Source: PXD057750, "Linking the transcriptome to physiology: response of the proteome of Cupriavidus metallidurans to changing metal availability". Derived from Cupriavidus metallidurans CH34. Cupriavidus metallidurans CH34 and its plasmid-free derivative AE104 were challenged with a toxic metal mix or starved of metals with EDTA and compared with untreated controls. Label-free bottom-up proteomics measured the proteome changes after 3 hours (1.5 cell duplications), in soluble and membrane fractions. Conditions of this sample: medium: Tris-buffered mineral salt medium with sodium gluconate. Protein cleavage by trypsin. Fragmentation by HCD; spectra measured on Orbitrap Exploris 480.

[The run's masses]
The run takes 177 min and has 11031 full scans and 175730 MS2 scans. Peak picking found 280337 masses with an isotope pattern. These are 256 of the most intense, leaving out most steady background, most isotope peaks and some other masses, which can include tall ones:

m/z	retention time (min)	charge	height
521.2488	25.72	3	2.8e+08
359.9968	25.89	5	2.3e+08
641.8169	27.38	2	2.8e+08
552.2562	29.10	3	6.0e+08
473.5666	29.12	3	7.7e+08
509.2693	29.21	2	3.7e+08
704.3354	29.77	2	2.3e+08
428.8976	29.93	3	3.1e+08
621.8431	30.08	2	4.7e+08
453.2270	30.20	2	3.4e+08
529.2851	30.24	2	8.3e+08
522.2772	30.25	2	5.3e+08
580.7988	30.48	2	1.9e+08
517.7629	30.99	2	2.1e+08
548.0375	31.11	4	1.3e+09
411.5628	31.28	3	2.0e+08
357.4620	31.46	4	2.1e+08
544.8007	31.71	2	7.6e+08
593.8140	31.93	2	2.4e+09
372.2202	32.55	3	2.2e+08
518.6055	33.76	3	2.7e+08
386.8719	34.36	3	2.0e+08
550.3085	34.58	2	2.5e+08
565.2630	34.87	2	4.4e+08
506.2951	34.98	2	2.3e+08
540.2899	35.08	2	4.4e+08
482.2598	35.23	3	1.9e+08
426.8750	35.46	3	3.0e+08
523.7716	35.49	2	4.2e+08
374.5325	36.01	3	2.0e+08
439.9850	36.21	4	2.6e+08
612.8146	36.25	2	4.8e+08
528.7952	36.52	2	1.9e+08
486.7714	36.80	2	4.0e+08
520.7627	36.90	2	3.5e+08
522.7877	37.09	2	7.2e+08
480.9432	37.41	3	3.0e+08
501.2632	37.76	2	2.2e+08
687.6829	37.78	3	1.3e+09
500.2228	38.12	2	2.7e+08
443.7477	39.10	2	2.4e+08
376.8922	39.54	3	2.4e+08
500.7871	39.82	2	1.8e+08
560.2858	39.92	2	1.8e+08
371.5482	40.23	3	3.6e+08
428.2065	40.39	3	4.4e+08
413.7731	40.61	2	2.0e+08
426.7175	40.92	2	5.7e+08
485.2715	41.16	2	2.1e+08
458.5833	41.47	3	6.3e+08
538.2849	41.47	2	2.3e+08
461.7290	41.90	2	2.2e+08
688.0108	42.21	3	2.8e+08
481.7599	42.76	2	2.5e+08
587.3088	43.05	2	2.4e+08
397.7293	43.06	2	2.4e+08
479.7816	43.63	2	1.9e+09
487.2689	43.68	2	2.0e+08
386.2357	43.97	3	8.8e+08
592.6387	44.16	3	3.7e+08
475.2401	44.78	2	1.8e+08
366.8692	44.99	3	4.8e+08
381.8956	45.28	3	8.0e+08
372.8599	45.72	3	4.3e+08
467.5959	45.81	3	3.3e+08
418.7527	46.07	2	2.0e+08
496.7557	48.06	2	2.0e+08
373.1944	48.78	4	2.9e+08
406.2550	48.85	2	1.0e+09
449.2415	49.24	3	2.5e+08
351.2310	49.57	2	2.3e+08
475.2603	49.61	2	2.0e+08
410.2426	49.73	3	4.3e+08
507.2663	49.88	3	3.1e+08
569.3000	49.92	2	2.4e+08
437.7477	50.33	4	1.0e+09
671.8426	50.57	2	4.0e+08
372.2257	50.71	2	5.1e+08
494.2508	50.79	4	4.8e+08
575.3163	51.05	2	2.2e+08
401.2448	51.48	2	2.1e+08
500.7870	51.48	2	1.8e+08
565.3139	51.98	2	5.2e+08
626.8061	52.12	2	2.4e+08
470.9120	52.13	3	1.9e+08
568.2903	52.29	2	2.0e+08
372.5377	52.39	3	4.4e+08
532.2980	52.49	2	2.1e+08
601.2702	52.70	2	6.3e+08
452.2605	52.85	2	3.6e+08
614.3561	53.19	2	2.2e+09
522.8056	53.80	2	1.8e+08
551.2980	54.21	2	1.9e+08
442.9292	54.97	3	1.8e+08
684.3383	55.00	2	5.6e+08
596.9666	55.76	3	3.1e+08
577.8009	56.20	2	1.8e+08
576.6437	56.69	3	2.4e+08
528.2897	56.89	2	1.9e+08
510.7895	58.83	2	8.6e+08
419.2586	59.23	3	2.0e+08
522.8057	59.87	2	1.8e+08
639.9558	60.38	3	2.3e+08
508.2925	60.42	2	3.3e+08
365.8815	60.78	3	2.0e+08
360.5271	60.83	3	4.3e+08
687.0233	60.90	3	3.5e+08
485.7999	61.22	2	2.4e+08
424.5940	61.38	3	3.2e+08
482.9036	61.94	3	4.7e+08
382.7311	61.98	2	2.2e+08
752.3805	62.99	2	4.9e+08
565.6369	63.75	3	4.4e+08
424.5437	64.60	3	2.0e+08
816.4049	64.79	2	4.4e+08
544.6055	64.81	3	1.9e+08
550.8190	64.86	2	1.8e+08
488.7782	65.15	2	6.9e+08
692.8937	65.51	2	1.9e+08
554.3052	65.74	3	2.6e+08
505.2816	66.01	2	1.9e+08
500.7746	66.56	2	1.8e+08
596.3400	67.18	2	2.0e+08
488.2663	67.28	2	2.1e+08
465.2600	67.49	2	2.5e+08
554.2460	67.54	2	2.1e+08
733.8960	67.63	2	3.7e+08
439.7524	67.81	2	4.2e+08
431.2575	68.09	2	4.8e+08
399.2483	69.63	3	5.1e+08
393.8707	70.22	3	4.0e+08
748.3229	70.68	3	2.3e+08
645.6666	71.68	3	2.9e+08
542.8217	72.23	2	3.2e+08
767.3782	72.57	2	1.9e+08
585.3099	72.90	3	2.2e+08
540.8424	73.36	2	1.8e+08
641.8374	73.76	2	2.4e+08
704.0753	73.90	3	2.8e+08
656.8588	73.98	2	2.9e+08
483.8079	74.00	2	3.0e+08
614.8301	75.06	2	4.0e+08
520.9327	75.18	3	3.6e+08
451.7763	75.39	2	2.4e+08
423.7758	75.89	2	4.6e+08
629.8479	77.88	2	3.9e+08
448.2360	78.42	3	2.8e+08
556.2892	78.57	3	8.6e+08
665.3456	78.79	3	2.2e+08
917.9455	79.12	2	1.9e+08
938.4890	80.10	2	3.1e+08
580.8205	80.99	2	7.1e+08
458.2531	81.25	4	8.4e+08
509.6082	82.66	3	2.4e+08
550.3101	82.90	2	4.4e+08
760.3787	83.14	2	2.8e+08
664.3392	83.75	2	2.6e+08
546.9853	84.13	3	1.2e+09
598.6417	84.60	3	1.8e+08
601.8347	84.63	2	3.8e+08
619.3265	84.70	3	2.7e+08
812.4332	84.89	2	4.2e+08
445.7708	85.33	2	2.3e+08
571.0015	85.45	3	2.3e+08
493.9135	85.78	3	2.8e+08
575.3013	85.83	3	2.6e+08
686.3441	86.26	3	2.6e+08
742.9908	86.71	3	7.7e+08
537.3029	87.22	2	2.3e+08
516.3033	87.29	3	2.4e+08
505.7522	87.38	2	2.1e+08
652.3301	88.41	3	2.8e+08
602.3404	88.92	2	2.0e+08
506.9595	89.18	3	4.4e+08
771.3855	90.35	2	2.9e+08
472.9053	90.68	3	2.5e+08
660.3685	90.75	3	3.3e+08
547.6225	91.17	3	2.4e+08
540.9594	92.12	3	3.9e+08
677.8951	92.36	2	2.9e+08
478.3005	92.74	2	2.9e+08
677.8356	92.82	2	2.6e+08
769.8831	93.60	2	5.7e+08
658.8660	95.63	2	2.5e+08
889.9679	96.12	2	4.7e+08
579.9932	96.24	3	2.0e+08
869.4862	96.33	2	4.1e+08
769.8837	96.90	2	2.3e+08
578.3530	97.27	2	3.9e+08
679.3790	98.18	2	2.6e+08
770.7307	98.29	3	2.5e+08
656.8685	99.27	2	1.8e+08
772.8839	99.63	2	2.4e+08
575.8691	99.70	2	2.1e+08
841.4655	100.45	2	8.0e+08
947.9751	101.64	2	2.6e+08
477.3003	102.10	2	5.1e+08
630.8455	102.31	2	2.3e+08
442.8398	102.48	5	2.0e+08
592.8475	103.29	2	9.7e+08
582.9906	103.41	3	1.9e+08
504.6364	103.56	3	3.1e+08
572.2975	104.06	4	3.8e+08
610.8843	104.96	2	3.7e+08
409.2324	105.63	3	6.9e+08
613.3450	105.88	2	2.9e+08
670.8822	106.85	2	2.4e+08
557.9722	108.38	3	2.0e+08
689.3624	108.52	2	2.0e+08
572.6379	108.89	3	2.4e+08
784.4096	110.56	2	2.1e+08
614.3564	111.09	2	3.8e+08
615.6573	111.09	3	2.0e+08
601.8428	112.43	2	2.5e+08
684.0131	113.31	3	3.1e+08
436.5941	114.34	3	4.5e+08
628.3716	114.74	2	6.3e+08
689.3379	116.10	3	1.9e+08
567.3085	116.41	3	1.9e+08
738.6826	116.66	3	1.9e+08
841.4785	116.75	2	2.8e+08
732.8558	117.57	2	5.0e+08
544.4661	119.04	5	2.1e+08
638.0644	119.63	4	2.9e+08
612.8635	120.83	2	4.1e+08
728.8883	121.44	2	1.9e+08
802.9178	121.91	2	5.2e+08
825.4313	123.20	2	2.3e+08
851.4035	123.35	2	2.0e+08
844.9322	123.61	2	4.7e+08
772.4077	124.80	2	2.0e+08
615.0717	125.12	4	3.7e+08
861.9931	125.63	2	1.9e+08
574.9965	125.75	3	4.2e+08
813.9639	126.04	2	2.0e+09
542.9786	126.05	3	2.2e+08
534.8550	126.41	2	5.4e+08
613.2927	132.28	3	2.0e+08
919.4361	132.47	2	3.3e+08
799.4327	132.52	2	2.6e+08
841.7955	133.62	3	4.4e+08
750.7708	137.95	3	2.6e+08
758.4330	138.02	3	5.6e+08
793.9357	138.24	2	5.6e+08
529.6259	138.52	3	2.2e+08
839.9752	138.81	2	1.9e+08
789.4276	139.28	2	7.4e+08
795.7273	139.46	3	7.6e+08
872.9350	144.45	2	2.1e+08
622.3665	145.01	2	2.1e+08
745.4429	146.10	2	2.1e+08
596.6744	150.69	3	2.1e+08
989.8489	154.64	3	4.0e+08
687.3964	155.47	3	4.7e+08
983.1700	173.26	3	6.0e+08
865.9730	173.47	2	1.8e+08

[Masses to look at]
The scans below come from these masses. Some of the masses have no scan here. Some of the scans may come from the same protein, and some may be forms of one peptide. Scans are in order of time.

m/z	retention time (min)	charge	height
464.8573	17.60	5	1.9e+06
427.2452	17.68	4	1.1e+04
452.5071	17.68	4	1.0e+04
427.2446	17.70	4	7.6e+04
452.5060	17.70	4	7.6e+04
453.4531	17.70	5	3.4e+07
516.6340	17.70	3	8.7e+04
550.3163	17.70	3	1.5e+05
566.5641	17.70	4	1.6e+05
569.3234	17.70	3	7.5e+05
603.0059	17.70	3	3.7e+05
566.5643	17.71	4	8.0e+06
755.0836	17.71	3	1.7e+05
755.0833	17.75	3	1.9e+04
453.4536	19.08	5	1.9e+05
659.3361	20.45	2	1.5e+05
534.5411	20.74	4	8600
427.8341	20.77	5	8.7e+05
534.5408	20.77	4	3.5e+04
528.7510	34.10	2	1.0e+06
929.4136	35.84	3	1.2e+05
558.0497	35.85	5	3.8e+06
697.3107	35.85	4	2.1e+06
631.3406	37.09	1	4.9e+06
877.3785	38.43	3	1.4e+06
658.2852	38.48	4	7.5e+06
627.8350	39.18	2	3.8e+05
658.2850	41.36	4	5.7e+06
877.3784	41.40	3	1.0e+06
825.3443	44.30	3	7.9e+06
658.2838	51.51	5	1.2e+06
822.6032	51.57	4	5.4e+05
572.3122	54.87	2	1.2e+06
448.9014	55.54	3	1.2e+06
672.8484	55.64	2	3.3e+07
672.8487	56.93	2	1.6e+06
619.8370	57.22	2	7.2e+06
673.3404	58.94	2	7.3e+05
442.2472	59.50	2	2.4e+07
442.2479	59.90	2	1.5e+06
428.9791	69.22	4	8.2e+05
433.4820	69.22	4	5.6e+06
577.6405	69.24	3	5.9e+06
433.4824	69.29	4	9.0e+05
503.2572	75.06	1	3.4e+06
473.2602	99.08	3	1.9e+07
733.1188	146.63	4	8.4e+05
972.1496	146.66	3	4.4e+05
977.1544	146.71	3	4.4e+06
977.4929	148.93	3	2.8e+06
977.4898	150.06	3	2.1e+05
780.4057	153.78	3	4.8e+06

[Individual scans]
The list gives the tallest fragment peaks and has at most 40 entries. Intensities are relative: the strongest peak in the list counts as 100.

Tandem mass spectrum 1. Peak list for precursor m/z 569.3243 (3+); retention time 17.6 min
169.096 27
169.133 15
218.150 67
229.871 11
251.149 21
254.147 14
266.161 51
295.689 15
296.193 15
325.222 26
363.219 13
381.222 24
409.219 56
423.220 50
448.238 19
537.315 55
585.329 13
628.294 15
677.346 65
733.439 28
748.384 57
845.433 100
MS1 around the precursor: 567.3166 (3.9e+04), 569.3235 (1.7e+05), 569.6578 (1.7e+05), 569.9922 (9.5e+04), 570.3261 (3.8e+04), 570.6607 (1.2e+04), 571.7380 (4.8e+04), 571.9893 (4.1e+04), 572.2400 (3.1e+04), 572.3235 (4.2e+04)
Assignments: int. PA at 169.096, y2 at 218.150, int. LH at 251.149, b3-H2O at 254.147, int. HK at 266.161, int. KPV at 325.222, a4 at 381.222, b4 at 409.219, y9^2 at 423.220, y4 at 448.238, b5 at 537.315, y12^2 at 585.329, y7 at 677.346, b7 at 733.439, y8 at 748.384, y9 at 845.433
Hits:
1. GTLHKPVKPAGATTEAK, firm

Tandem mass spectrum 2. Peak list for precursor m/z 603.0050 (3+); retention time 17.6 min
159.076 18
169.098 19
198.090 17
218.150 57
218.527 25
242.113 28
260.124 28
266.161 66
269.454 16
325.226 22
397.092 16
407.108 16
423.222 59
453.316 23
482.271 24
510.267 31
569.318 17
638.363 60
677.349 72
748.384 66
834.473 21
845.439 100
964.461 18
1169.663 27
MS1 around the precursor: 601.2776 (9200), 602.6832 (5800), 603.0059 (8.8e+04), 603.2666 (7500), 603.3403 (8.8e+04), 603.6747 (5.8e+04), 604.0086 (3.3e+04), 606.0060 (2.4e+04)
Against scan 1, the neutral mass is about 101.04 Da heavier. The two peak together, so the shorter may have broken off the longer in the ion source. Recurring here: scan 1's y2, y7, y8, y9 and y9^2. Shifted by that mass: that scan's b4 to 510.267 (b5 here), b5 to 638.363 (b6 here).
Assignments: b2 at 159.076, int. PA at 169.098, y2 at 218.150, b3-H2O at 242.113, b3 at 260.124, int. HK at 266.161, int. KPV at 325.226, y9^2 at 423.222, int. KPVK at 453.316, a5 at 482.271, b5 at 510.267, b6 at 638.363, y7 at 677.349, y8 at 748.384, y9 at 845.439, y12 at 1169.663
Hits:
1. TGTLHKPVKPAGATTEAK, firm

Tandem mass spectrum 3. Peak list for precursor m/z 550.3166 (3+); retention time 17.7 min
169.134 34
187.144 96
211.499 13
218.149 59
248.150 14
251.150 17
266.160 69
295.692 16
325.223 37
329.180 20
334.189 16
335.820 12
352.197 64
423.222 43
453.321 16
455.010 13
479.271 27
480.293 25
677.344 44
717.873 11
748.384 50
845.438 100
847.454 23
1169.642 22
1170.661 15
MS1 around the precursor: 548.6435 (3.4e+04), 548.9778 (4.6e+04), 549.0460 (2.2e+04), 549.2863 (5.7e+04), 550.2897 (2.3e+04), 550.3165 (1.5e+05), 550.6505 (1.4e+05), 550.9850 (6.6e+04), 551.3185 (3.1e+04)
Against scan 1, this peptide measures about 57.02 Da lighter. The two peak together, so the shorter may have broken off the longer in the ion source. The peaks in common include scan 1's y2, y7, y8, y9 and y9^2. Moved by the same mass: scan 1's b4 to 352.197 (b3 here), b5 to 480.293 (b4 here).
Assignments: a2 at 187.144, y2 at 218.149, int. LH at 251.150, int. HK at 266.160, int. KPV at 325.223, y3-H2O at 329.180, b3-H2O at 334.189, b3 at 352.197, y9^2 at 423.222, int. KPVK at 453.321, b4 at 480.293, y7 at 677.344, y8 at 748.384, y9 at 845.438, y12 at 1169.642
Hits:
1. TLHKPVKPAGATTEAK, good

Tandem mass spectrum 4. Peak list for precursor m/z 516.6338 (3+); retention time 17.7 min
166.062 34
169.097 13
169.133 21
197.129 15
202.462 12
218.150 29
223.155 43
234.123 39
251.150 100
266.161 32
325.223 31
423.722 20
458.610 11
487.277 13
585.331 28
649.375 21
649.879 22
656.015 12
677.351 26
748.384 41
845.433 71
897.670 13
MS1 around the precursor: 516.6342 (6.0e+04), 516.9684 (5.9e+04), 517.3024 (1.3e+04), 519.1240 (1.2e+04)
Relative to scan 3, the neutral mass is about 101.05 Da lighter. The two peak together, so the shorter may have broken off the longer in the ion source. The peaks in common include scan 3's y2, y7, y8 and y9. Shifted by that mass: scan 3's b3 to 251.150 (b2 here).
Assignments: int. PA at 169.097, int. PV-CO at 169.133, int. PV at 197.129, y2 at 218.150, a2 at 223.155, b2 at 251.150, int. HK at 266.161, int. KPV at 325.223, y10^2 at 487.277, y12^2 at 585.331, y13^2 at 649.375, y13^2 iso1 at 649.879, y7 at 677.351, y8 at 748.384, y9 at 845.433
Hits:
1. LHKPVKPAGATTEAK, firm

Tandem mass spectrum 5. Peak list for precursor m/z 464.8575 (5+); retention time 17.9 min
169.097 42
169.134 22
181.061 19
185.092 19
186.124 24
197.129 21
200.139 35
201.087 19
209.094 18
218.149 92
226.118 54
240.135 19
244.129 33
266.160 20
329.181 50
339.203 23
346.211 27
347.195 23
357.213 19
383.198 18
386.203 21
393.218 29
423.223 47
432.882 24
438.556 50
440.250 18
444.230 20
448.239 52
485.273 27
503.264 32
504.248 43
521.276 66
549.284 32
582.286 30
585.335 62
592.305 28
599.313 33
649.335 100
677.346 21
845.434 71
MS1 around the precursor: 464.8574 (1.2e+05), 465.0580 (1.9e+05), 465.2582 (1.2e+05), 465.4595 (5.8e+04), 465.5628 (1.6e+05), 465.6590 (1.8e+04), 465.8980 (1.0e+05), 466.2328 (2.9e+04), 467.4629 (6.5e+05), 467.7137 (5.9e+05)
Assignments: b3-NH3^2 at 185.092, y2-H2O at 200.139, y2 at 218.149, int. PAG at 226.118, b2-NH3 at 240.135, y3-H2O at 329.181, y3 at 347.195, b3 at 386.203, y9^2 at 423.223, y4 at 448.239, b9-H2O^2 at 503.264, y5 at 549.284, y12^2 at 585.335, y7 at 677.346, y9 at 845.434
Hits:
1. K(+57.02)AEQTGTLHKPVKPAGATTEAK, speculative
2. (+57.02)-KAEQTGTLHKPVKPAGATTEAK, speculative

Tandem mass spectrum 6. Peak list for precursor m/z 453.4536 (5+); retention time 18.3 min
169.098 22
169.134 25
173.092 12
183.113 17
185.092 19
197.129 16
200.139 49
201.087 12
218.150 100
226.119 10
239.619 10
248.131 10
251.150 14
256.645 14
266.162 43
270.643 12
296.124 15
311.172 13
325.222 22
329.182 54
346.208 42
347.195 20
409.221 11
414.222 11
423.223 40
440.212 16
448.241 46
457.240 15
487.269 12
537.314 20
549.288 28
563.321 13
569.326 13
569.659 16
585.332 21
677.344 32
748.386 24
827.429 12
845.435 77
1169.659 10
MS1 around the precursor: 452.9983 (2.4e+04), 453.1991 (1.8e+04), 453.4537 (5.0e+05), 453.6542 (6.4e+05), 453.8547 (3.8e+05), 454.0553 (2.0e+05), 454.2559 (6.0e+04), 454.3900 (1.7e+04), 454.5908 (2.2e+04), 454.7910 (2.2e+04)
Against scan 2, this peptide measures about 456.24 Da heavier. The two peak together, so the shorter may have broken off the longer in the ion source. Shared peaks include that scan's y2, y7, y8, y9, y9^2 and y12.
Assignments: int. PA at 169.098, int. PV-CO at 169.134, int. AT at 173.092, b2-NH3 at 183.113, int. PV at 197.129, b2 at 200.139, int. AE at 201.087, y2 at 218.150, int. PAG at 226.119, int. LH at 251.150, int. HK at 266.162, b5-H2O^2 at 270.643, b3-H2O at 311.172, int. KPV at 325.222, b3 at 329.182, y3 at 347.195, int. GTLH at 409.221, y9-H2O^2 at 414.222, y9^2 at 423.223, b4-NH3 at 440.212, y4 at 448.241, b4 at 457.240, y10^2 at 487.269, y5 at 549.288, y17^3 at 569.326, y17^3 iso1 at 569.659, y12^2 at 585.332, y7 at 677.344, y8 at 748.386, y9-H2O at 827.429, y9 at 845.435, y12 at 1169.659
Hits:
1. KAEQTGTLHKPVKPAGATTEAK, firm

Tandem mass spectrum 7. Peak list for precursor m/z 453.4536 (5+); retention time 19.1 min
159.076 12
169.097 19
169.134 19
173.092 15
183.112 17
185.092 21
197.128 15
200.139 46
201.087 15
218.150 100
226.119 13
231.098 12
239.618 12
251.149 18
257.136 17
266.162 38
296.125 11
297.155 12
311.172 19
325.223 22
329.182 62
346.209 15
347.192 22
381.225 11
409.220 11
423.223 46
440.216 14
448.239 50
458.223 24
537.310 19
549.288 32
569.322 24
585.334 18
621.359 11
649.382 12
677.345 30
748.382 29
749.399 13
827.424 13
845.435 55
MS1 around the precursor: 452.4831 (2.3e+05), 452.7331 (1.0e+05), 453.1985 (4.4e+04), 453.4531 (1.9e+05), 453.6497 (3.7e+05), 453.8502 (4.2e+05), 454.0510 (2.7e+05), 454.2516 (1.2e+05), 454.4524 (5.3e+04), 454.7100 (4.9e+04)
The same precursor as scan 6. Shared peaks include that scan's y4, y5, y7, y8, y9, y9^2, y12^2 and y17^3.
Assignments: int. TG at 159.076, int. PA at 169.097, int. PV-CO at 169.134, int. AT at 173.092, b2-NH3 at 183.112, int. PV at 197.128, b2 at 200.139, int. AE at 201.087, y2 at 218.150, int. PAG at 226.119, int. TE at 231.098, int. LH at 251.149, int. HK at 266.162, int. PAGA at 297.155, b3-H2O at 311.172, int. KPV at 325.223, b3 at 329.182, y3 at 347.192, int. GTLH at 409.220, y9^2 at 423.223, b4-NH3 at 440.216, y4 at 448.239, y5 at 549.288, y17^3 at 569.322, y12^2 at 585.334, y13^2 at 649.382, y7 at 677.345, y8 at 748.382, y9-H2O at 827.424, y9 at 845.435
Hits:
1. KAEQTGTLHKPVKPAGATTEAK, firm

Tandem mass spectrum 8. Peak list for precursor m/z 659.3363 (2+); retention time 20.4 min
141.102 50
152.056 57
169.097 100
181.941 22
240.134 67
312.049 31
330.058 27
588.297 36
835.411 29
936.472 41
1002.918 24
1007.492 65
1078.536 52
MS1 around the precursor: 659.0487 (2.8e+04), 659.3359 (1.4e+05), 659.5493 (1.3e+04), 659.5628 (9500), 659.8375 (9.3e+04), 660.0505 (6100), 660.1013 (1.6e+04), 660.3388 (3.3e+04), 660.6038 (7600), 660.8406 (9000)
Assignments: int. AP-CO at 141.102, int. AP at 169.097, b3 at 240.134, y13^2 at 588.297, y9 at 835.411, y10 at 936.472, y11 at 1007.492, y12 at 1078.536
Hits:
1. AAPAATTTTAAAGDK, good

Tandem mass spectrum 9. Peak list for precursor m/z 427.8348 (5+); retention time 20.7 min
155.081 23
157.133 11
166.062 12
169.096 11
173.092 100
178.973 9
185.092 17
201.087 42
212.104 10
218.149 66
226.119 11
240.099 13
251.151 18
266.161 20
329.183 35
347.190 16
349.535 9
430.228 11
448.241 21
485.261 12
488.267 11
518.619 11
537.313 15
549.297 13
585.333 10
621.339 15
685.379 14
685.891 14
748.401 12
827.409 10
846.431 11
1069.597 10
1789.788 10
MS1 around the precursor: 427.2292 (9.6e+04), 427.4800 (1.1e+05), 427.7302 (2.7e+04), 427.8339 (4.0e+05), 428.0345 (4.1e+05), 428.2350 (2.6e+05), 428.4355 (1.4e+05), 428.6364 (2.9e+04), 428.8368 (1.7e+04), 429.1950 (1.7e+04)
Compared with scan 6, this peptide measures about 128.09 Da lighter. Recurring here: scan 6's y2, y3, y4, y5 and y12^2. Shifted by that mass: that scan's b3 to 201.087 (b2 here).
Assignments: int. PA at 169.096, a2 at 173.092, b2 at 201.087, y2 at 218.149, int. PAG at 226.119, int. LH at 251.151, int. HK at 266.161, y3-H2O at 329.183, y3 at 347.190, y4-H2O at 430.228, y4 at 448.241, y5 at 549.297, y12^2 at 585.333, b13-H2O^2 at 685.379
Hits:
1. AEQTGTLHKPVKPAGATTEAK, good

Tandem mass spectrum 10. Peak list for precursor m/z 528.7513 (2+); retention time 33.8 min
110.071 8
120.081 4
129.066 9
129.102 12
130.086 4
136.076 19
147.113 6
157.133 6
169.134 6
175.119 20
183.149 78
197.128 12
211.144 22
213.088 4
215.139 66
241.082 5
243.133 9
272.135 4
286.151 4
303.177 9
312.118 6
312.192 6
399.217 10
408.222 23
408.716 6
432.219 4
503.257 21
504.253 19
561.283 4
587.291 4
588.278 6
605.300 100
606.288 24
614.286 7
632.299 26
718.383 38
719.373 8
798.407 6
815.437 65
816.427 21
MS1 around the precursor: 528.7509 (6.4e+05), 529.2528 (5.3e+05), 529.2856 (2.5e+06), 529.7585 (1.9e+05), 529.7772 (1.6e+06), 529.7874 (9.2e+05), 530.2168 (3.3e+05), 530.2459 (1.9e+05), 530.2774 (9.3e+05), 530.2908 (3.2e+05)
Assignments: y1 at 175.119, a2 at 213.088, b2 at 241.082, y2-NH3 at 286.151, y2 at 303.177, b3 at 312.118, y7^2 at 408.716, y3 at 432.219, y4 at 503.257, y5-H2O at 614.286, y5 at 632.299, y7-H2O at 798.407, y7 at 816.427
Hits:
1. (-17.03)-QEALEAEQR, firm
Probable second peptide in the scan: EIPITSQNR, charge 2, m/z 529.29; its peaks: b2 at 243.133, y4 at 504.253, y5 at 605.300, y6 at 718.383, y7 at 815.437

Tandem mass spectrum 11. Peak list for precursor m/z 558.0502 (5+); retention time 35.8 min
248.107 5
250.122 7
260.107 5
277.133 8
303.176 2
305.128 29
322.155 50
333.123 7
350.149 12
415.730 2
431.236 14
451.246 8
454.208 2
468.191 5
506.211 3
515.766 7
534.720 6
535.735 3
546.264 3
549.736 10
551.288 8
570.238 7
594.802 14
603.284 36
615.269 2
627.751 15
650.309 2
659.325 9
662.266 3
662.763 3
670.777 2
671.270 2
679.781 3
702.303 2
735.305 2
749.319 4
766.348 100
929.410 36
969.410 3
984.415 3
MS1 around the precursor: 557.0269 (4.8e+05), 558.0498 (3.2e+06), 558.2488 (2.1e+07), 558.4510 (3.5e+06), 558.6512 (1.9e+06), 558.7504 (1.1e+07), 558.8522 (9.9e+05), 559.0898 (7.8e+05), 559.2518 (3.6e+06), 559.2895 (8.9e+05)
Assignments: y7^2 at 415.730, y8^2 at 451.246, b9^2 at 506.211, y9^2 at 515.766, b10^2 at 534.720, y10^2 at 551.288, b11^2 at 570.238, y11^2 at 594.802, b5 at 615.269, b12^2 at 627.751, y12-H2O^2 at 650.309, y12^2 at 659.325, b13-H2O^2 at 662.266, b13-NH3^2 at 662.763, b13^2 at 671.270, b6 at 702.303, b14^2 at 735.305
Hits:
1. RDDVESHGDGADSQESAEAAAEEVRR, firm
Probable second peptide in the scan: WYYGDQQR, charge 2, m/z 558.25; its peaks: y2 at 303.176, b2 at 350.149, y3 at 431.236, y4 at 546.264, y5 at 603.284, y6 at 766.348, y7 at 929.410

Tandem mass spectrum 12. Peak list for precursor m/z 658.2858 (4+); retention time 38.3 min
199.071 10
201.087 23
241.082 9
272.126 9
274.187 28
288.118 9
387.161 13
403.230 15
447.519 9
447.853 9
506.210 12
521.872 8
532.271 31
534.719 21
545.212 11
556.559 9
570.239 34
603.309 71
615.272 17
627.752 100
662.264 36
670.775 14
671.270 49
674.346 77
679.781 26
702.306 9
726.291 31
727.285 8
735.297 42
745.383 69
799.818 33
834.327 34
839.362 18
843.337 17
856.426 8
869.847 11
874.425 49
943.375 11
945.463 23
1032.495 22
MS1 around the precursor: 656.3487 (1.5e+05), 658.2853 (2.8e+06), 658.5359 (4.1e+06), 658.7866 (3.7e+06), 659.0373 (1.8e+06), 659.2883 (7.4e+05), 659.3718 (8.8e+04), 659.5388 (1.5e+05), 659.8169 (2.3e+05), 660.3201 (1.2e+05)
Relative to scan 11, this peptide measures about 156.10 Da lighter. Recurring here: that scan's b5, b6, b9^2, b10^2, b11^2, b12^2, b13^2 and b14^2.
Assignments: int. AE at 201.087, int. AEA at 272.126, y2 at 274.187, int. ESA at 288.118, b3 at 387.161, y3 at 403.230, b13^3 at 447.853, b9^2 at 506.210, y4 at 532.271, b10^2 at 534.719, b11^2 at 570.239, y5 at 603.309, b5 at 615.272, b12^2 at 627.752, b13-H2O^2 at 662.264, b13^2 at 671.270, y6 at 674.346, b6 at 702.306, b14-H2O^2 at 726.291, b14^2 at 735.297, y7 at 745.383, b15^2 at 799.818, b16-H2O^2 at 834.327, b7 at 839.362, b16^2 at 843.337, b17-H2O^2 at 869.847, y8 at 874.425, b18^2 at 943.375, y9 at 945.463, y10 at 1032.495
Hits:
1. RDDVESHGDGADSQESAEAAAEEVR, firm

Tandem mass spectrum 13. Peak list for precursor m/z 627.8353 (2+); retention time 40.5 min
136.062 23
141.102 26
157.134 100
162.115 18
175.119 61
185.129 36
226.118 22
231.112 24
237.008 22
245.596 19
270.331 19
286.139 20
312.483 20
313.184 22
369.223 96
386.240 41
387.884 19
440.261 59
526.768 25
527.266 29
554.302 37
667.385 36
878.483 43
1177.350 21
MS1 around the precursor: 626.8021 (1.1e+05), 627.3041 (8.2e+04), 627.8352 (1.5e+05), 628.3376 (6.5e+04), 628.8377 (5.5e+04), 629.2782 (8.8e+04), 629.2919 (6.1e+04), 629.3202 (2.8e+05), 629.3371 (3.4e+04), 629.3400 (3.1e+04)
Assignments: a2 at 157.134, y1 at 175.119, b2 at 185.129, b3 at 313.184, y3 at 369.223, y4 at 440.261, y9-NH3^2 at 527.266, y5 at 554.302, y6 at 667.385, y8-CH4SO at 878.483
Hits:
1. AIQQM(+15.99)LNAPPR, firm

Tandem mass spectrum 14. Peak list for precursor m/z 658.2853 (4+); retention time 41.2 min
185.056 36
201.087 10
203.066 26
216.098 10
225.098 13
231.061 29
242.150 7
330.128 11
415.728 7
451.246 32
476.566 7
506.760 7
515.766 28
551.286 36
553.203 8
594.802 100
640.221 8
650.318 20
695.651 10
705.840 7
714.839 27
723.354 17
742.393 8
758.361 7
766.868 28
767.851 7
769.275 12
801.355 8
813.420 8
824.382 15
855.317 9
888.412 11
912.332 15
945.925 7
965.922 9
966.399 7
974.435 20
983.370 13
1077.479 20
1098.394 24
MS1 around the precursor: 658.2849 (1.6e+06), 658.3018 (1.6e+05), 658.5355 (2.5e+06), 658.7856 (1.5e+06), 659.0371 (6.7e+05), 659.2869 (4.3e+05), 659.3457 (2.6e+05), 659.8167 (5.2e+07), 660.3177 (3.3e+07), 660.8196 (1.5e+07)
Relative to scan 11, the neutral mass is about 156.10 Da lighter. The peaks in common include that scan's y7^2, y8^2, y9^2, y10^2 and y11^2.
Assignments: int. AE at 201.087, a2 at 203.066, int. SQ at 216.098, int. SH at 225.098, b2 at 231.061, b3 at 330.128, y7^2 at 415.728, y8^2 at 451.246, y9-H2O^2 at 506.760, y9^2 at 515.766, y10^2 at 551.286, y11^2 at 594.802, y12-H2O^2 at 650.318, y20^3 at 695.651, y13-NH3^2 at 714.839, y13^2 at 723.354, y14-NH3^2 at 758.361, y14^2 at 766.868, y7-NH3 at 813.420, y15^2 at 824.382, b8 at 855.317, y17^2 at 888.412, b9 at 912.332, y18^2 at 945.925, y19-NH3^2 at 965.922, y19^2 at 974.435, b10 at 983.370, y21-H2O^2 at 1077.479, b11 at 1098.394
Hits:
1. DDVESHGDGADSQESAEAAAEEVRR, firm

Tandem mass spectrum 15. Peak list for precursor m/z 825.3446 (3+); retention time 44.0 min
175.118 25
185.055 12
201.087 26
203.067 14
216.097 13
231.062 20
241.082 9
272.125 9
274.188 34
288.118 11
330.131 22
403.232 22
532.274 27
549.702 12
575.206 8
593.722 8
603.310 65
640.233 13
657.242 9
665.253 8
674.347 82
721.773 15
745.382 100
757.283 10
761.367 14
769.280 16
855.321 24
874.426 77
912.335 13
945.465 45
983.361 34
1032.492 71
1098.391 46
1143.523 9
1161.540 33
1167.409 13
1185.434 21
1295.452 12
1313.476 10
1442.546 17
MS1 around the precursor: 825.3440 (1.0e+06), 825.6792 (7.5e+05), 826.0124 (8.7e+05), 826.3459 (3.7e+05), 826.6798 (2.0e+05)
Relative to scan 14, this peptide measures about 156.10 Da lighter. The peaks in common include that scan's b2, b3, b8, b9, b10 and b11.
Assignments: y1 at 175.118, int. AE at 201.087, a2 at 203.067, int. SQ at 216.097, b2 at 231.062, int. AEA at 272.125, y2 at 274.188, int. ESA at 288.118, b3 at 330.131, y3 at 403.232, y4 at 532.274, b11^2 at 549.702, y5 at 603.310, b13^2 at 657.242, b6-H2O at 665.253, y6 at 674.347, b14^2 at 721.773, y7 at 745.382, b8 at 855.321, y8 at 874.426, b9 at 912.335, y9 at 945.465, b10 at 983.361, y10 at 1032.492, b11 at 1098.391, y11-H2O at 1143.523, y11 at 1161.540, b12-H2O at 1167.409, b12 at 1185.434, b13 at 1313.476, b14 at 1442.546
Hits:
1. DDVESHGDGADSQESAEAAAEEVR, firm

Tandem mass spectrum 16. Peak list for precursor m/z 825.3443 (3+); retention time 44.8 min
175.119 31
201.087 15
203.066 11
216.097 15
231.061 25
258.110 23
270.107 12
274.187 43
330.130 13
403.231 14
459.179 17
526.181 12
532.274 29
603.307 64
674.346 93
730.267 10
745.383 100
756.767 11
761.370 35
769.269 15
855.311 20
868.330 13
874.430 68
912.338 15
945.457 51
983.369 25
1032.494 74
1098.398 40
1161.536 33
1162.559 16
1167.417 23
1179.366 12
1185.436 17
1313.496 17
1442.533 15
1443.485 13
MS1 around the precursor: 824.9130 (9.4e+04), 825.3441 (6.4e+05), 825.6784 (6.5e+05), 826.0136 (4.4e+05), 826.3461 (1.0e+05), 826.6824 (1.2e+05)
The same precursor as scan 15. Shared peaks include that scan's y4, y5, y6, y7, y8, y9, y10 and y11.
Assignments: y1 at 175.119, int. AE at 201.087, a2 at 203.066, int. SQ at 216.097, b2 at 231.061, int. QE at 258.110, y2 at 274.187, b3 at 330.130, y3 at 403.231, b4 at 459.179, y4 at 532.274, y5 at 603.307, y6 at 674.346, y7 at 745.383, b15-NH3^2 at 756.767, b8 at 855.311, y8 at 874.430, b9 at 912.338, y9 at 945.457, b10 at 983.369, y10 at 1032.494, b11 at 1098.398, y11 at 1161.536, b12-H2O at 1167.417, b12 at 1185.436, b13 at 1313.496, b14 at 1442.533
Hits:
1. DDVESHGDGADSQESAEAAAEEVR, firm

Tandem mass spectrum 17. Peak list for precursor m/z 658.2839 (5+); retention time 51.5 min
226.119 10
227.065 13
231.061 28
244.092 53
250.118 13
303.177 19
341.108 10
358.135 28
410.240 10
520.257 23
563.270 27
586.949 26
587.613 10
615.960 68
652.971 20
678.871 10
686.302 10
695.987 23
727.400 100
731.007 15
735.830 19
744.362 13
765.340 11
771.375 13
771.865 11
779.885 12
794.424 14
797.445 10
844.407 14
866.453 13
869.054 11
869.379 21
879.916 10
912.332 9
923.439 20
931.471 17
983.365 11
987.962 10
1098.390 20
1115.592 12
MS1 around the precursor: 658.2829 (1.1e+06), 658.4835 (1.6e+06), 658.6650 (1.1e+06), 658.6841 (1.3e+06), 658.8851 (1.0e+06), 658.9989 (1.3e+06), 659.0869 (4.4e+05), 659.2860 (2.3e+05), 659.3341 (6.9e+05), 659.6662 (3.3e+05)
Relative to scan 14, the neutral mass is about 657.27 Da heavier. The peaks in common include that scan's b2, b9, b10 and b11. Moved by the same mass, divided by the ion's charge: scan 14's y7^2 to 744.362 (y12^2 here), y8^2 to 779.885 (y13^2 here), y9^2 to 844.407 (y14^2 here), y10^2 to 879.916 (y15^2 here), y11^2 to 923.439 (y16^2 here).
Assignments: b2 at 231.061, int. DGA at 244.092, y2 at 303.177, y13^3 at 520.257, y14^3 at 563.270, y15^3 at 586.949, y16^3 at 615.960, y12^2 at 744.362, y13-NH3^2 at 771.375, y13^2 at 779.885, y14^2 at 844.407, y24^3 at 869.054, y15^2 at 879.916, b9 at 912.332, y16^2 at 923.439, b10 at 983.365, y17^2 at 987.962, b11 at 1098.390
Hits:
1. DDVESHGDGADSQESAEAAAEEVRRDEEQR, good

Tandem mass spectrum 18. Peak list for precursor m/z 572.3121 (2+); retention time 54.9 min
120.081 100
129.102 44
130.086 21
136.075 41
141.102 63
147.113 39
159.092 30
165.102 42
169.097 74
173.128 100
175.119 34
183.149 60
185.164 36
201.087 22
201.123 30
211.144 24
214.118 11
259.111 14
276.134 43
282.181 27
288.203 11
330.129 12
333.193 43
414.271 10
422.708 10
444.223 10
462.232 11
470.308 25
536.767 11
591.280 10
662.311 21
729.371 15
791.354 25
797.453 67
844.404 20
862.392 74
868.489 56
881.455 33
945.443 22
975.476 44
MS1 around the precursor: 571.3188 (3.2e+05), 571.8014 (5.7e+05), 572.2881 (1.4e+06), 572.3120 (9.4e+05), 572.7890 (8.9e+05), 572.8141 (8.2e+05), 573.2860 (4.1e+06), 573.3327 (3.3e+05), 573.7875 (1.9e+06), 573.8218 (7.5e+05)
Assignments: F immonium at 120.081, y1 at 175.119, b2-NH3 at 259.111, b2 at 276.134, b4 at 444.223, y4 at 470.308, y7 at 797.453, y8 at 868.489
Hits:
1. FQAPTEPVVR, firm

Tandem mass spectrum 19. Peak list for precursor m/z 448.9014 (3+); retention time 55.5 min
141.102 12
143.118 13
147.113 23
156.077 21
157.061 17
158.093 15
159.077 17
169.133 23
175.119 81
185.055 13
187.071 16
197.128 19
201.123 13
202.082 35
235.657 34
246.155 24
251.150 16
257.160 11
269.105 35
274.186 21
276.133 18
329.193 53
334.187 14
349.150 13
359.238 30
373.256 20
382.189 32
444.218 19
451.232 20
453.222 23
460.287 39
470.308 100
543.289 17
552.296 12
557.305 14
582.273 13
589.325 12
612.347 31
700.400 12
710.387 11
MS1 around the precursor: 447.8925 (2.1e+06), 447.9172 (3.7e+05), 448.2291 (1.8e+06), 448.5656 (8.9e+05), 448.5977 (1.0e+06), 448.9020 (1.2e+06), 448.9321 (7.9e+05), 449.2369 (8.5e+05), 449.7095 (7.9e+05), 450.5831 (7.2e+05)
Assignments: y1-NH3 at 158.093, y1 at 175.119, b2-NH3 at 185.055, b2 at 202.082, y4^2 at 235.657, y2-NH3 at 257.160, y2 at 274.186, b3 at 349.150, y3 at 373.256, y4 at 470.308, y6 at 700.400
Hits:
1. SNFQAPTEPVVR, firm

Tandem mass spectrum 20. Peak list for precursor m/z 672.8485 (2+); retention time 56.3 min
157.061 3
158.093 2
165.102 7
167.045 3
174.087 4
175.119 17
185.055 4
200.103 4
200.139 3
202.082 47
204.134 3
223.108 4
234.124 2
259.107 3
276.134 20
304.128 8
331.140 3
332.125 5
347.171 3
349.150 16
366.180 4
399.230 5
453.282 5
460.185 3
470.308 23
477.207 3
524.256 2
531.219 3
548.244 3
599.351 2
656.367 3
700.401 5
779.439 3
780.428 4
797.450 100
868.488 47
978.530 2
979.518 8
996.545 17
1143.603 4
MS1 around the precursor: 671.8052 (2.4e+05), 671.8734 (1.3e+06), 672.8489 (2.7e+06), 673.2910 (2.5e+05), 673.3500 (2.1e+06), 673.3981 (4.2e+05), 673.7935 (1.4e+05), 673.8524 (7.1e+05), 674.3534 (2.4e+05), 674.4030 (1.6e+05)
Same neutral mass as scan 19, at another charge. Recurring here: scan 19's b2, b3, y1, y4 and y6.
Assignments: y1-NH3 at 158.093, a2 at 174.087, y1 at 175.119, b2-NH3 at 185.055, int. QA at 200.103, b2 at 202.082, int. FQ at 276.134, b3-H2O at 331.140, b3-NH3 at 332.125, int. FQA at 347.171, b3 at 349.150, y7^2 at 399.230, y4-NH3 at 453.282, b4-NH3 at 460.185, y4 at 470.308, b4 at 477.207, b5-NH3 at 531.219, b5 at 548.244, y5 at 599.351, y6 at 700.401, y7-H2O at 779.439, y7-NH3 at 780.428, y7 at 797.450, y8 at 868.488, y9-H2O at 978.530, y9-NH3 at 979.518, y9 at 996.545
Hits:
1. SNFQAPTEPVVR, firm

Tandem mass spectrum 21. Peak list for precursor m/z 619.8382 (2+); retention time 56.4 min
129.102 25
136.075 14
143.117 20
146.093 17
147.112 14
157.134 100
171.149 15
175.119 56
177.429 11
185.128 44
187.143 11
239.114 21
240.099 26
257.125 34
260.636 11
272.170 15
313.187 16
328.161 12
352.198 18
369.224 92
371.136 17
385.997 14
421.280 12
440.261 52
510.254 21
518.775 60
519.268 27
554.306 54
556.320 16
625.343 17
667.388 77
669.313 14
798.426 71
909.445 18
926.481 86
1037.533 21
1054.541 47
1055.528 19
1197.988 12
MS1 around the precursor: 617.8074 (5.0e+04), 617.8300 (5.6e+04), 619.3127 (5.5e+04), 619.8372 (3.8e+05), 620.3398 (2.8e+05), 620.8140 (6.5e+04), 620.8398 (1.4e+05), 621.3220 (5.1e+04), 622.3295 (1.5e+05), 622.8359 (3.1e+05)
Against scan 13, the neutral mass is about 15.99 Da lighter. Recurring here: scan 13's b2, b3, y1, y3, y4, y5 and y6.
Assignments: a2 at 157.134, y1 at 175.119, b2 at 185.128, int. QQ at 257.125, y2 at 272.170, b3 at 313.187, y3-NH3 at 352.198, y3 at 369.224, y4 at 440.261, y9-NH3^2 at 519.268, y5 at 554.306, y6 at 667.388, y7 at 798.426, y8 at 926.481, y9 at 1054.541
Hits:
1. AIQQMLNAPPR, firm

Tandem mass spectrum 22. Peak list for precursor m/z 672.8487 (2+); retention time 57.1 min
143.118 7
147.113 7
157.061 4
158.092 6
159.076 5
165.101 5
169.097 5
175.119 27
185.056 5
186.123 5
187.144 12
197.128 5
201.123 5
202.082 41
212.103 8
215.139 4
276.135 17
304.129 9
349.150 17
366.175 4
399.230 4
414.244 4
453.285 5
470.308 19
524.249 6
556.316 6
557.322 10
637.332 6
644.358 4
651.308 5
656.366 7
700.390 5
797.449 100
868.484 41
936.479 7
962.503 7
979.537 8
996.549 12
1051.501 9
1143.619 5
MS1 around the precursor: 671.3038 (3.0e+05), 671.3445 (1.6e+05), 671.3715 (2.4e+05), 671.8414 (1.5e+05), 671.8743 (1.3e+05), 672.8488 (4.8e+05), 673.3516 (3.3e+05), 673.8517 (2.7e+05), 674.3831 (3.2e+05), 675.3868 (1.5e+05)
Same precursor as scan 20. Shared peaks include that scan's b3, y1, y4, y6, y7, y7^2, y8 and y9.
Assignments: y1-NH3 at 158.092, int. AP at 169.097, y1 at 175.119, b2-NH3 at 185.056, int. PV at 197.128, b2 at 202.082, int. FQ at 276.135, b3 at 349.150, y7^2 at 399.230, y4-NH3 at 453.285, y4 at 470.308, y6 at 700.390, y7 at 797.449, y8 at 868.484, y9 at 996.549, y10 at 1143.619
Hits:
1. SNFQAPTEPVVR, firm

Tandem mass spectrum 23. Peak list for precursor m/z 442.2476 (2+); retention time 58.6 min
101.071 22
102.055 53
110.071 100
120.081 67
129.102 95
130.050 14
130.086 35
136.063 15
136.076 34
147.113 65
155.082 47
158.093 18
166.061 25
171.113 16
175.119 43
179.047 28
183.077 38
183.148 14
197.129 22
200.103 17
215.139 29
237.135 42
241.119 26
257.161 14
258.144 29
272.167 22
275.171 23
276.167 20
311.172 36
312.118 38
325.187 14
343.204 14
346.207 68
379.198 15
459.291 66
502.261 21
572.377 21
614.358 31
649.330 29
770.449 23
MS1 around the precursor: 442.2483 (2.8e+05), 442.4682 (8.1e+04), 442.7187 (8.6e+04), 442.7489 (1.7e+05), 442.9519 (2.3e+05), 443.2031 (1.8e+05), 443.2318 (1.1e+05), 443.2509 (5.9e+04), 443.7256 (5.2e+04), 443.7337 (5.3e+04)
Assignments: Q immonium at 101.071, E immonium at 102.055, y1-H2O at 129.102, y1-NH3 at 130.086, y1 at 147.113, a2 at 155.082, b2 at 183.077, y2-H2O at 257.161, y2-NH3 at 258.144, y2 at 275.171, b3 at 312.118, y3 at 346.207, y4 at 459.291, y5 at 572.377
Hits:
1. (-17.03)-QAELLAQK, firm

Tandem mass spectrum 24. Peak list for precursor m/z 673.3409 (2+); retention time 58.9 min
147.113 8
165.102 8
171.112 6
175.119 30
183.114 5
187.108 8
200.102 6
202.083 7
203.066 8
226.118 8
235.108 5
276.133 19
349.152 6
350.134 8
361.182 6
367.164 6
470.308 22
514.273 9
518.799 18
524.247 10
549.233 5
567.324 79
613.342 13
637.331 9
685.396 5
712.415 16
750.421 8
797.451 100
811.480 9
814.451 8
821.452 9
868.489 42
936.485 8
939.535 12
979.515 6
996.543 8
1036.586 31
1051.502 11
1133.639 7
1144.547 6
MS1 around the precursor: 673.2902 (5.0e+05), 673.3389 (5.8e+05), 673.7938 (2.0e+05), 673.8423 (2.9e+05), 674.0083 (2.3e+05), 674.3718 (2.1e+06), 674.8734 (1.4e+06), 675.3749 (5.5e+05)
Relative to scan 22, the neutral mass is about 0.98 Da heavier. The peaks in common include scan 22's y1, y4, y7, y8 and y9. Shifted by that mass: scan 22's b2 to 203.066, b3 to 350.134.
Assignments: y1 at 175.119, b2 at 203.066, b3 at 350.134, y4 at 470.308, b5 at 549.233, y7 at 797.451, y8 at 868.489, y9-NH3 at 979.515, y9 at 996.543
Hits:
1. SN(+0.98)FQAPTEPVVR, firm

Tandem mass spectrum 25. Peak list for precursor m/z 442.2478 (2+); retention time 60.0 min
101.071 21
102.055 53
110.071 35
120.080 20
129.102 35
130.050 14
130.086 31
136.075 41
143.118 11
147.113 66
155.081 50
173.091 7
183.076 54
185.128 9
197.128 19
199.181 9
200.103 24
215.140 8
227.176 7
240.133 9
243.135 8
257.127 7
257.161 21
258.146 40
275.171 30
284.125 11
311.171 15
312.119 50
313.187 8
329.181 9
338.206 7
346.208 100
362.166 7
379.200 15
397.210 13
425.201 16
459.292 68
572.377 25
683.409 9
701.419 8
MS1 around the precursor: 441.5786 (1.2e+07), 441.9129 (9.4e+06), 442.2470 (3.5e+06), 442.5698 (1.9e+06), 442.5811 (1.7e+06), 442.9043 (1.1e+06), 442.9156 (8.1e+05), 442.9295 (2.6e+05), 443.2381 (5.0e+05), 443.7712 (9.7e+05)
The same precursor as scan 23. Shared peaks include scan 23's b2, b3, y1, y2, y3, y4 and y5.
Assignments: Q immonium at 101.071, E immonium at 102.055, y1-H2O at 129.102, y1-NH3 at 130.086, y1 at 147.113, a2 at 155.081, b2 at 183.076, int. LA at 185.128, int. LL-CO at 199.181, int. AQ at 200.103, int. EL-CO at 215.140, int. LL at 227.176, int. EL at 243.135, y2-H2O at 257.161, y2-NH3 at 258.146, y2 at 275.171, a3 at 284.125, b3 at 312.119, int. LAQ at 313.187, y3-NH3 at 329.181, y3 at 346.208, a4 at 397.210, b4 at 425.201, y4 at 459.292, y5 at 572.377, y6-H2O at 683.409, y6 at 701.419
Hits:
1. (-17.03)-QAELLAQK, firm

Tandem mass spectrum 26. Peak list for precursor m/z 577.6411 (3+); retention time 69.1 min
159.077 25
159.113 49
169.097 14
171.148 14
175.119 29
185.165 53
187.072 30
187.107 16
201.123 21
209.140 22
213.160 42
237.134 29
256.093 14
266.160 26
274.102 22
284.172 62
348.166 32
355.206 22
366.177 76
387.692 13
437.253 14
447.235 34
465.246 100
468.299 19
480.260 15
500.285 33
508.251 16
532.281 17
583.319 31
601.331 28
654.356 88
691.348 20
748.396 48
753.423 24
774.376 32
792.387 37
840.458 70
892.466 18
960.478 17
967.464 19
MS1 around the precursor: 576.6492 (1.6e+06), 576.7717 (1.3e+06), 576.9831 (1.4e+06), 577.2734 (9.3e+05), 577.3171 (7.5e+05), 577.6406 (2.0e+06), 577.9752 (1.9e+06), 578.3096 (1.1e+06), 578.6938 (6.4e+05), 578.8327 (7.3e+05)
Assignments: int. VS-CO at 159.113, int. VS-H2O at 169.097, int. VS at 187.107, a2 at 201.123, int. VH-CO at 209.140, int. VH at 237.134, y2-H2O at 266.160, y2 at 284.172, b3-H2O at 348.166, y3 at 355.206, b3 at 366.177, b7-H2O^2 at 387.692, a4 at 437.253, b4-H2O at 447.235, b4 at 465.246, y5 at 583.319, y6 at 654.356, b6 at 691.348, y7 at 753.423, b7-H2O at 774.376, b7 at 792.387, y8 at 840.458, b9-H2O at 960.478
Hits:
1. EVHVPETVSVADLAHK, firm
Probable second peptide in the scan: GESMFTPLDR, charge 2, m/z 576.77; its peaks: y1 at 175.119, b2 at 187.072, b3 at 274.102, y4 at 500.285, y5 at 601.331, y6 at 748.396

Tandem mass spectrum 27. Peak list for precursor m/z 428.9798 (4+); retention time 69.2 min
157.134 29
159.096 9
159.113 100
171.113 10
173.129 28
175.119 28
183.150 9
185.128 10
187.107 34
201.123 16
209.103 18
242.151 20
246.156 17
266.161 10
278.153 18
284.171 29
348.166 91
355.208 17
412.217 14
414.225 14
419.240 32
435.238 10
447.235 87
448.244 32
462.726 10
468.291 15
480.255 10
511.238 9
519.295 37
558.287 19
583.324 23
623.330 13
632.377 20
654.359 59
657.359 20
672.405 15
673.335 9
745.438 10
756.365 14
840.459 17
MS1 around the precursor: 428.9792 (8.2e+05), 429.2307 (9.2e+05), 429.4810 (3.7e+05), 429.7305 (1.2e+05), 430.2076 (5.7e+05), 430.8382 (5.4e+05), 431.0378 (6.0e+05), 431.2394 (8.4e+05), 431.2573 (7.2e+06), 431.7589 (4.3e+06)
Compared with scan 26, this peptide measures about 18.01 Da lighter. Shared peaks include scan 26's y2, y3, y5, y6 and y8. Moved by the same mass: scan 26's b3 to 348.166, b4 to 447.235, b6 to 673.335.
Assignments: y2-H2O at 266.161, y2 at 284.171, b3 at 348.166, y3 at 355.208, y8-NH3^2 at 412.217, a4 at 419.240, b4 at 447.235, y4 at 468.291, y5 at 583.324, y6 at 654.359, b6 at 673.335, b7-H2O at 756.365, y8 at 840.459
Hits:
1. (-18.01)-EVHVPETVSVADLAHK, fair

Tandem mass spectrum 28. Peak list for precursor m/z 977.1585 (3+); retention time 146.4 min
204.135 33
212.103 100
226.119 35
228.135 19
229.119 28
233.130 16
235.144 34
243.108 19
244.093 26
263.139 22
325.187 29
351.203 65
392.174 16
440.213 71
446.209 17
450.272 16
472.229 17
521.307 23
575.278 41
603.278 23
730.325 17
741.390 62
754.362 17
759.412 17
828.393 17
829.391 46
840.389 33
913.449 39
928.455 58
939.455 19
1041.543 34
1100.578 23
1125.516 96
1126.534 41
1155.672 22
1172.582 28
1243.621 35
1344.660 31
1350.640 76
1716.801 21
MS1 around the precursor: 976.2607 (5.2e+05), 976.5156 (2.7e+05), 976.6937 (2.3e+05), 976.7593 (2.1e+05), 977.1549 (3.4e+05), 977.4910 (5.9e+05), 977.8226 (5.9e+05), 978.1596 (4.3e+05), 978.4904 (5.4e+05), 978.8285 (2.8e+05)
Assignments: b4 at 446.209, y4 at 472.229, y6 at 730.325, b7-H2O at 741.390, b7 at 759.412, y7 at 829.391, y8 at 928.455, y9 at 1041.543, b10 at 1100.578, y10 at 1172.582, y11 at 1243.621, y12 at 1344.660, y15 at 1716.801
Hits:
1. LGQM(+15.99)VTINQVLDQETAMIVVEEMGHK, good

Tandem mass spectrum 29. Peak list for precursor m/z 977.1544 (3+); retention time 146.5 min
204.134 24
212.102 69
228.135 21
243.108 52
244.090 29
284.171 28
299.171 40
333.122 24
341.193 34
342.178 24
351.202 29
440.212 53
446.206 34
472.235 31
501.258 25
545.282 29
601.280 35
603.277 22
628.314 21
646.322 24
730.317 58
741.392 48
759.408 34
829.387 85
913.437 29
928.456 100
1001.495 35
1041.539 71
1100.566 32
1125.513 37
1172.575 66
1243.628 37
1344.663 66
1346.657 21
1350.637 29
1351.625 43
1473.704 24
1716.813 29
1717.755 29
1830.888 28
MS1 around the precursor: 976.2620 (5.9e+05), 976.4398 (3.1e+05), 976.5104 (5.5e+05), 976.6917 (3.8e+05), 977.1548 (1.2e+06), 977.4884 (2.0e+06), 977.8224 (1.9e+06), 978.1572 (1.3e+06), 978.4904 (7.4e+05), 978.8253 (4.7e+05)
The same precursor as scan 28 and at about the same time. Shared peaks include scan 28's y4, y6, y7, y8, y9, y10, y11 and y12.
Assignments: int. IN at 228.135, int. NQ at 243.108, int. DQ at 244.090, y2 at 284.171, b3 at 299.171, int. GQM(+15.99) at 333.122, y3 at 341.193, int. NQV at 342.178, b4 at 446.206, y4 at 472.235, b5 at 545.282, y5 at 601.280, b6-H2O at 628.314, b6 at 646.322, y6 at 730.317, b7-H2O at 741.392, b7 at 759.408, y7 at 829.387, y8 at 928.456, b9 at 1001.495, y9 at 1041.539, b10 at 1100.566, y10 at 1172.575, y11 at 1243.628, y12 at 1344.663, y13 at 1473.704
Hits:
1. LGQM(+15.99)VTINQVLDQETAMIVVEEMGHK, firm

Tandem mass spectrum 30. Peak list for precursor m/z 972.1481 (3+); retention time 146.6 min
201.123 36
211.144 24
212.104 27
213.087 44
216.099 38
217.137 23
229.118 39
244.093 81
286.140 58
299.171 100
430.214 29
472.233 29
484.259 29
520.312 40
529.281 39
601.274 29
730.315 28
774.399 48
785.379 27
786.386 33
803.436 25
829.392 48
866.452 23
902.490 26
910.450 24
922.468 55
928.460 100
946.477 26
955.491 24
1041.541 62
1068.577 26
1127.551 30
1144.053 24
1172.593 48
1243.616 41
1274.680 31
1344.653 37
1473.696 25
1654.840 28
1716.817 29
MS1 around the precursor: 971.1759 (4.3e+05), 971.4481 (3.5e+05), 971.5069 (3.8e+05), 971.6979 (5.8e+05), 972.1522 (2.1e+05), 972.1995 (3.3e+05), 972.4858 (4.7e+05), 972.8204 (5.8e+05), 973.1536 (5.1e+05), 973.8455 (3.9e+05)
Against scan 29, the neutral mass is about 15.02 Da lighter. The peaks in common include that scan's y6, y7, y8, y9, y10, y11, y12 and y13.
Assignments: int. VT at 201.123, int. N(+0.98)Q-CO at 216.099, int. IN(+0.98) at 229.118, int. N(+0.98)Q at 244.093, b3 at 299.171, b4 at 430.214, y4 at 472.233, b5 at 529.281, y5 at 601.274, y6 at 730.315, y7 at 829.392, y8-H2O at 910.450, y8 at 928.460, y9 at 1041.541, y10 at 1172.593, y11 at 1243.616, y12 at 1344.653, y13 at 1473.696, y15 at 1716.817
Hits:
1. LGQMVTIN(+0.98)QVLDQETAMIVVEEMGHK, fair
2. LGQMVTINQ(+0.98)VLDQETAMIVVEEMGHK, speculative

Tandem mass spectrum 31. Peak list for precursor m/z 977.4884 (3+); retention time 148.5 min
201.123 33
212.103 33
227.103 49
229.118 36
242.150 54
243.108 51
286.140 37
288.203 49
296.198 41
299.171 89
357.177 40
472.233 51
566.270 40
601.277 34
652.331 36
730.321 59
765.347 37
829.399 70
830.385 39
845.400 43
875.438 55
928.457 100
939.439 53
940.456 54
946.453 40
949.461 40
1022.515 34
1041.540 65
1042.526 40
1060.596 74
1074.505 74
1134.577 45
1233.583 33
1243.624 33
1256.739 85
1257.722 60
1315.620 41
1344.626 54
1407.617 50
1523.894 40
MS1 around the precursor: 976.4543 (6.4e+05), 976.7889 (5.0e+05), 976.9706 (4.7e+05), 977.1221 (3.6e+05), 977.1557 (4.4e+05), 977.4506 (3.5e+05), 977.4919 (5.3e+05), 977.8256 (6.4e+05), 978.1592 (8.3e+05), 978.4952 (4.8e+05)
Assignments: b3 at 299.171, int. LDQ at 357.177, y4 at 472.233, y5 at 601.277, y6 at 730.321, y7 at 829.399, y8 at 928.457, y9 at 1041.540, y11 at 1243.624
Hits:
1. LGQM(+15.99)VTINQVLDQETAMIVVEEMGHK picked at isotope +1, good
2. LGQMVTINQVLDQETAM(+15.99)IVVEEMGHK picked at isotope +1, speculative

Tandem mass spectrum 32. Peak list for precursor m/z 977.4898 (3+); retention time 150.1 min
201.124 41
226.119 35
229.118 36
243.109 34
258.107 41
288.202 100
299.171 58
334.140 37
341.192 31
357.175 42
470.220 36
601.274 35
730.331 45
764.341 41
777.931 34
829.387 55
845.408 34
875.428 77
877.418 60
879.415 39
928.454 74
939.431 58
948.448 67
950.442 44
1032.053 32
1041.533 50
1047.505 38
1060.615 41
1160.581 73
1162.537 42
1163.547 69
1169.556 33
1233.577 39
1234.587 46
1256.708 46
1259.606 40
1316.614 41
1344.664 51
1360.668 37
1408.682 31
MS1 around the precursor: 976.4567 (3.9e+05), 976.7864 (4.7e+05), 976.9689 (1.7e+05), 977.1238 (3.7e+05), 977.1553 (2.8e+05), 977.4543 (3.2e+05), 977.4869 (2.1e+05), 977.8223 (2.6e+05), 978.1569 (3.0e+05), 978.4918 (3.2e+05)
Assignments: b3 at 299.171, y3 at 341.192, int. LDQ at 357.175, y5 at 601.274, y7 at 829.387, y8 at 928.454, y9 at 1041.533, y11 at 1259.606, y12 at 1360.668, y25^2 at 1408.682
Hits:
1. LGQMVTINQVLDQETAM(+15.99)IVVEEMGHK picked at isotope +1, tentative
2. LGQM(+15.99)VTINQVLDQETAMIVVEEMGHK picked at isotope +1, speculative

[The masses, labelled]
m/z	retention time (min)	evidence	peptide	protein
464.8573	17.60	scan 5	K(+57.02)AEQTGTLHKPVKPAGATTEAK (only a guess)	infB, if the peptide is right
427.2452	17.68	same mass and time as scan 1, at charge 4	GTLHKPVKPAGATTEAK	infB
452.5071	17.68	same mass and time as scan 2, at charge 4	TGTLHKPVKPAGATTEAK	infB
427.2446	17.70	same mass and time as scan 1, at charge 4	GTLHKPVKPAGATTEAK	infB
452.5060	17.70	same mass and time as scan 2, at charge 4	TGTLHKPVKPAGATTEAK	infB
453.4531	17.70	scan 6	KAEQTGTLHKPVKPAGATTEAK	infB
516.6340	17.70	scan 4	LHKPVKPAGATTEAK	infB
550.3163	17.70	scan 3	TLHKPVKPAGATTEAK	infB
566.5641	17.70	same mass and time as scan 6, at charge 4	KAEQTGTLHKPVKPAGATTEAK	infB
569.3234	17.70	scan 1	GTLHKPVKPAGATTEAK	infB
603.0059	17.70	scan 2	TGTLHKPVKPAGATTEAK	infB
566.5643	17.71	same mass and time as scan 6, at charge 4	KAEQTGTLHKPVKPAGATTEAK	infB
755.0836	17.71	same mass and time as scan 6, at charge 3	KAEQTGTLHKPVKPAGATTEAK	infB
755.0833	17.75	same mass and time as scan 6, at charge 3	KAEQTGTLHKPVKPAGATTEAK	infB
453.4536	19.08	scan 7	KAEQTGTLHKPVKPAGATTEAK	infB
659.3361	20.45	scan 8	AAPAATTTTAAAGDK	infB
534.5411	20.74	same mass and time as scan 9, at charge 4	AEQTGTLHKPVKPAGATTEAK	infB
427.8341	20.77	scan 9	AEQTGTLHKPVKPAGATTEAK	infB
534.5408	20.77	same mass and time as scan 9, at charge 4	AEQTGTLHKPVKPAGATTEAK	infB
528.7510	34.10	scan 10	(-17.03)-QEALEAEQR	infB
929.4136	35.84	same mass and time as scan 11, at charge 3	RDDVESHGDGADSQESAEAAAEEVRR	infB
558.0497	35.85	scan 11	RDDVESHGDGADSQESAEAAAEEVRR	infB
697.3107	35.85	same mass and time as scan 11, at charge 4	RDDVESHGDGADSQESAEAAAEEVRR	infB
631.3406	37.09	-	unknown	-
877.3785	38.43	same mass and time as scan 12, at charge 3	RDDVESHGDGADSQESAEAAAEEVR	infB
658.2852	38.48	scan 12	RDDVESHGDGADSQESAEAAAEEVR	infB
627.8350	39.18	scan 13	AIQQM(+15.99)LNAPPR	infB
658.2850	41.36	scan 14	DDVESHGDGADSQESAEAAAEEVRR	infB
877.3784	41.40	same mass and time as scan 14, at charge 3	DDVESHGDGADSQESAEAAAEEVRR	infB
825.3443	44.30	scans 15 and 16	DDVESHGDGADSQESAEAAAEEVR	infB
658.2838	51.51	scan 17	DDVESHGDGADSQESAEAAAEEVRRDEEQR	infB
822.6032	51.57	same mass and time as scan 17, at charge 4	DDVESHGDGADSQESAEAAAEEVRRDEEQR	infB
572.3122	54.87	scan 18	FQAPTEPVVR	infB
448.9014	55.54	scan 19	SNFQAPTEPVVR	infB
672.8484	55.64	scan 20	SNFQAPTEPVVR	infB
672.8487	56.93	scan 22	SNFQAPTEPVVR	infB
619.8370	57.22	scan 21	AIQQMLNAPPR	infB
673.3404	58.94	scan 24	SN(+0.98)FQAPTEPVVR	infB
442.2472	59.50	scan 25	(-17.03)-QAELLAQK	infB
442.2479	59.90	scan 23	(-17.03)-QAELLAQK	infB
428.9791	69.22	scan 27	(-18.01)-EVHVPETVSVADLAHK (uncertain)	infB, if the peptide is right
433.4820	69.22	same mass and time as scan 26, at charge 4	EVHVPETVSVADLAHK	infB
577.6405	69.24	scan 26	EVHVPETVSVADLAHK	infB
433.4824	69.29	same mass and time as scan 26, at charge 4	EVHVPETVSVADLAHK	infB
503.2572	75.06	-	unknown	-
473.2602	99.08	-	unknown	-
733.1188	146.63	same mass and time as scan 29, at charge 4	LGQM(+15.99)VTINQVLDQETAMIVVEEMGHK	infB
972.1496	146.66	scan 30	LGQMVTIN(+0.98)QVLDQETAMIVVEEMGHK (uncertain)	infB
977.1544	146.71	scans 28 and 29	LGQM(+15.99)VTINQVLDQETAMIVVEEMGHK	infB
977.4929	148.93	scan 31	LGQM(+15.99)VTINQVLDQETAMIVVEEMGHK picked at isotope +1 (site uncertain)	infB
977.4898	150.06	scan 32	LGQMVTINQVLDQETAM(+15.99)IVVEEMGHK picked at isotope +1 (site uncertain)	infB
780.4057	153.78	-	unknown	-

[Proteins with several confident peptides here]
- Scans 1, 2, 3, 4, 6, 7, 8, 9, 10, 11, 12, 13, 14, 15, 16, 17, 18, 19, 20, 21, 22, 23, 24, 25, 26, 28, 29, 30, 31 and 32: 19 peptides of Translation initiation factor IF-2 (infB, Q1LLR6). These scans cover residues 100-130, 162-170, 172-179, 265-275, 289-310, 316-330, 385-412 and 427-452 of its 979 residues. Scans 5 and 27 may belong here too.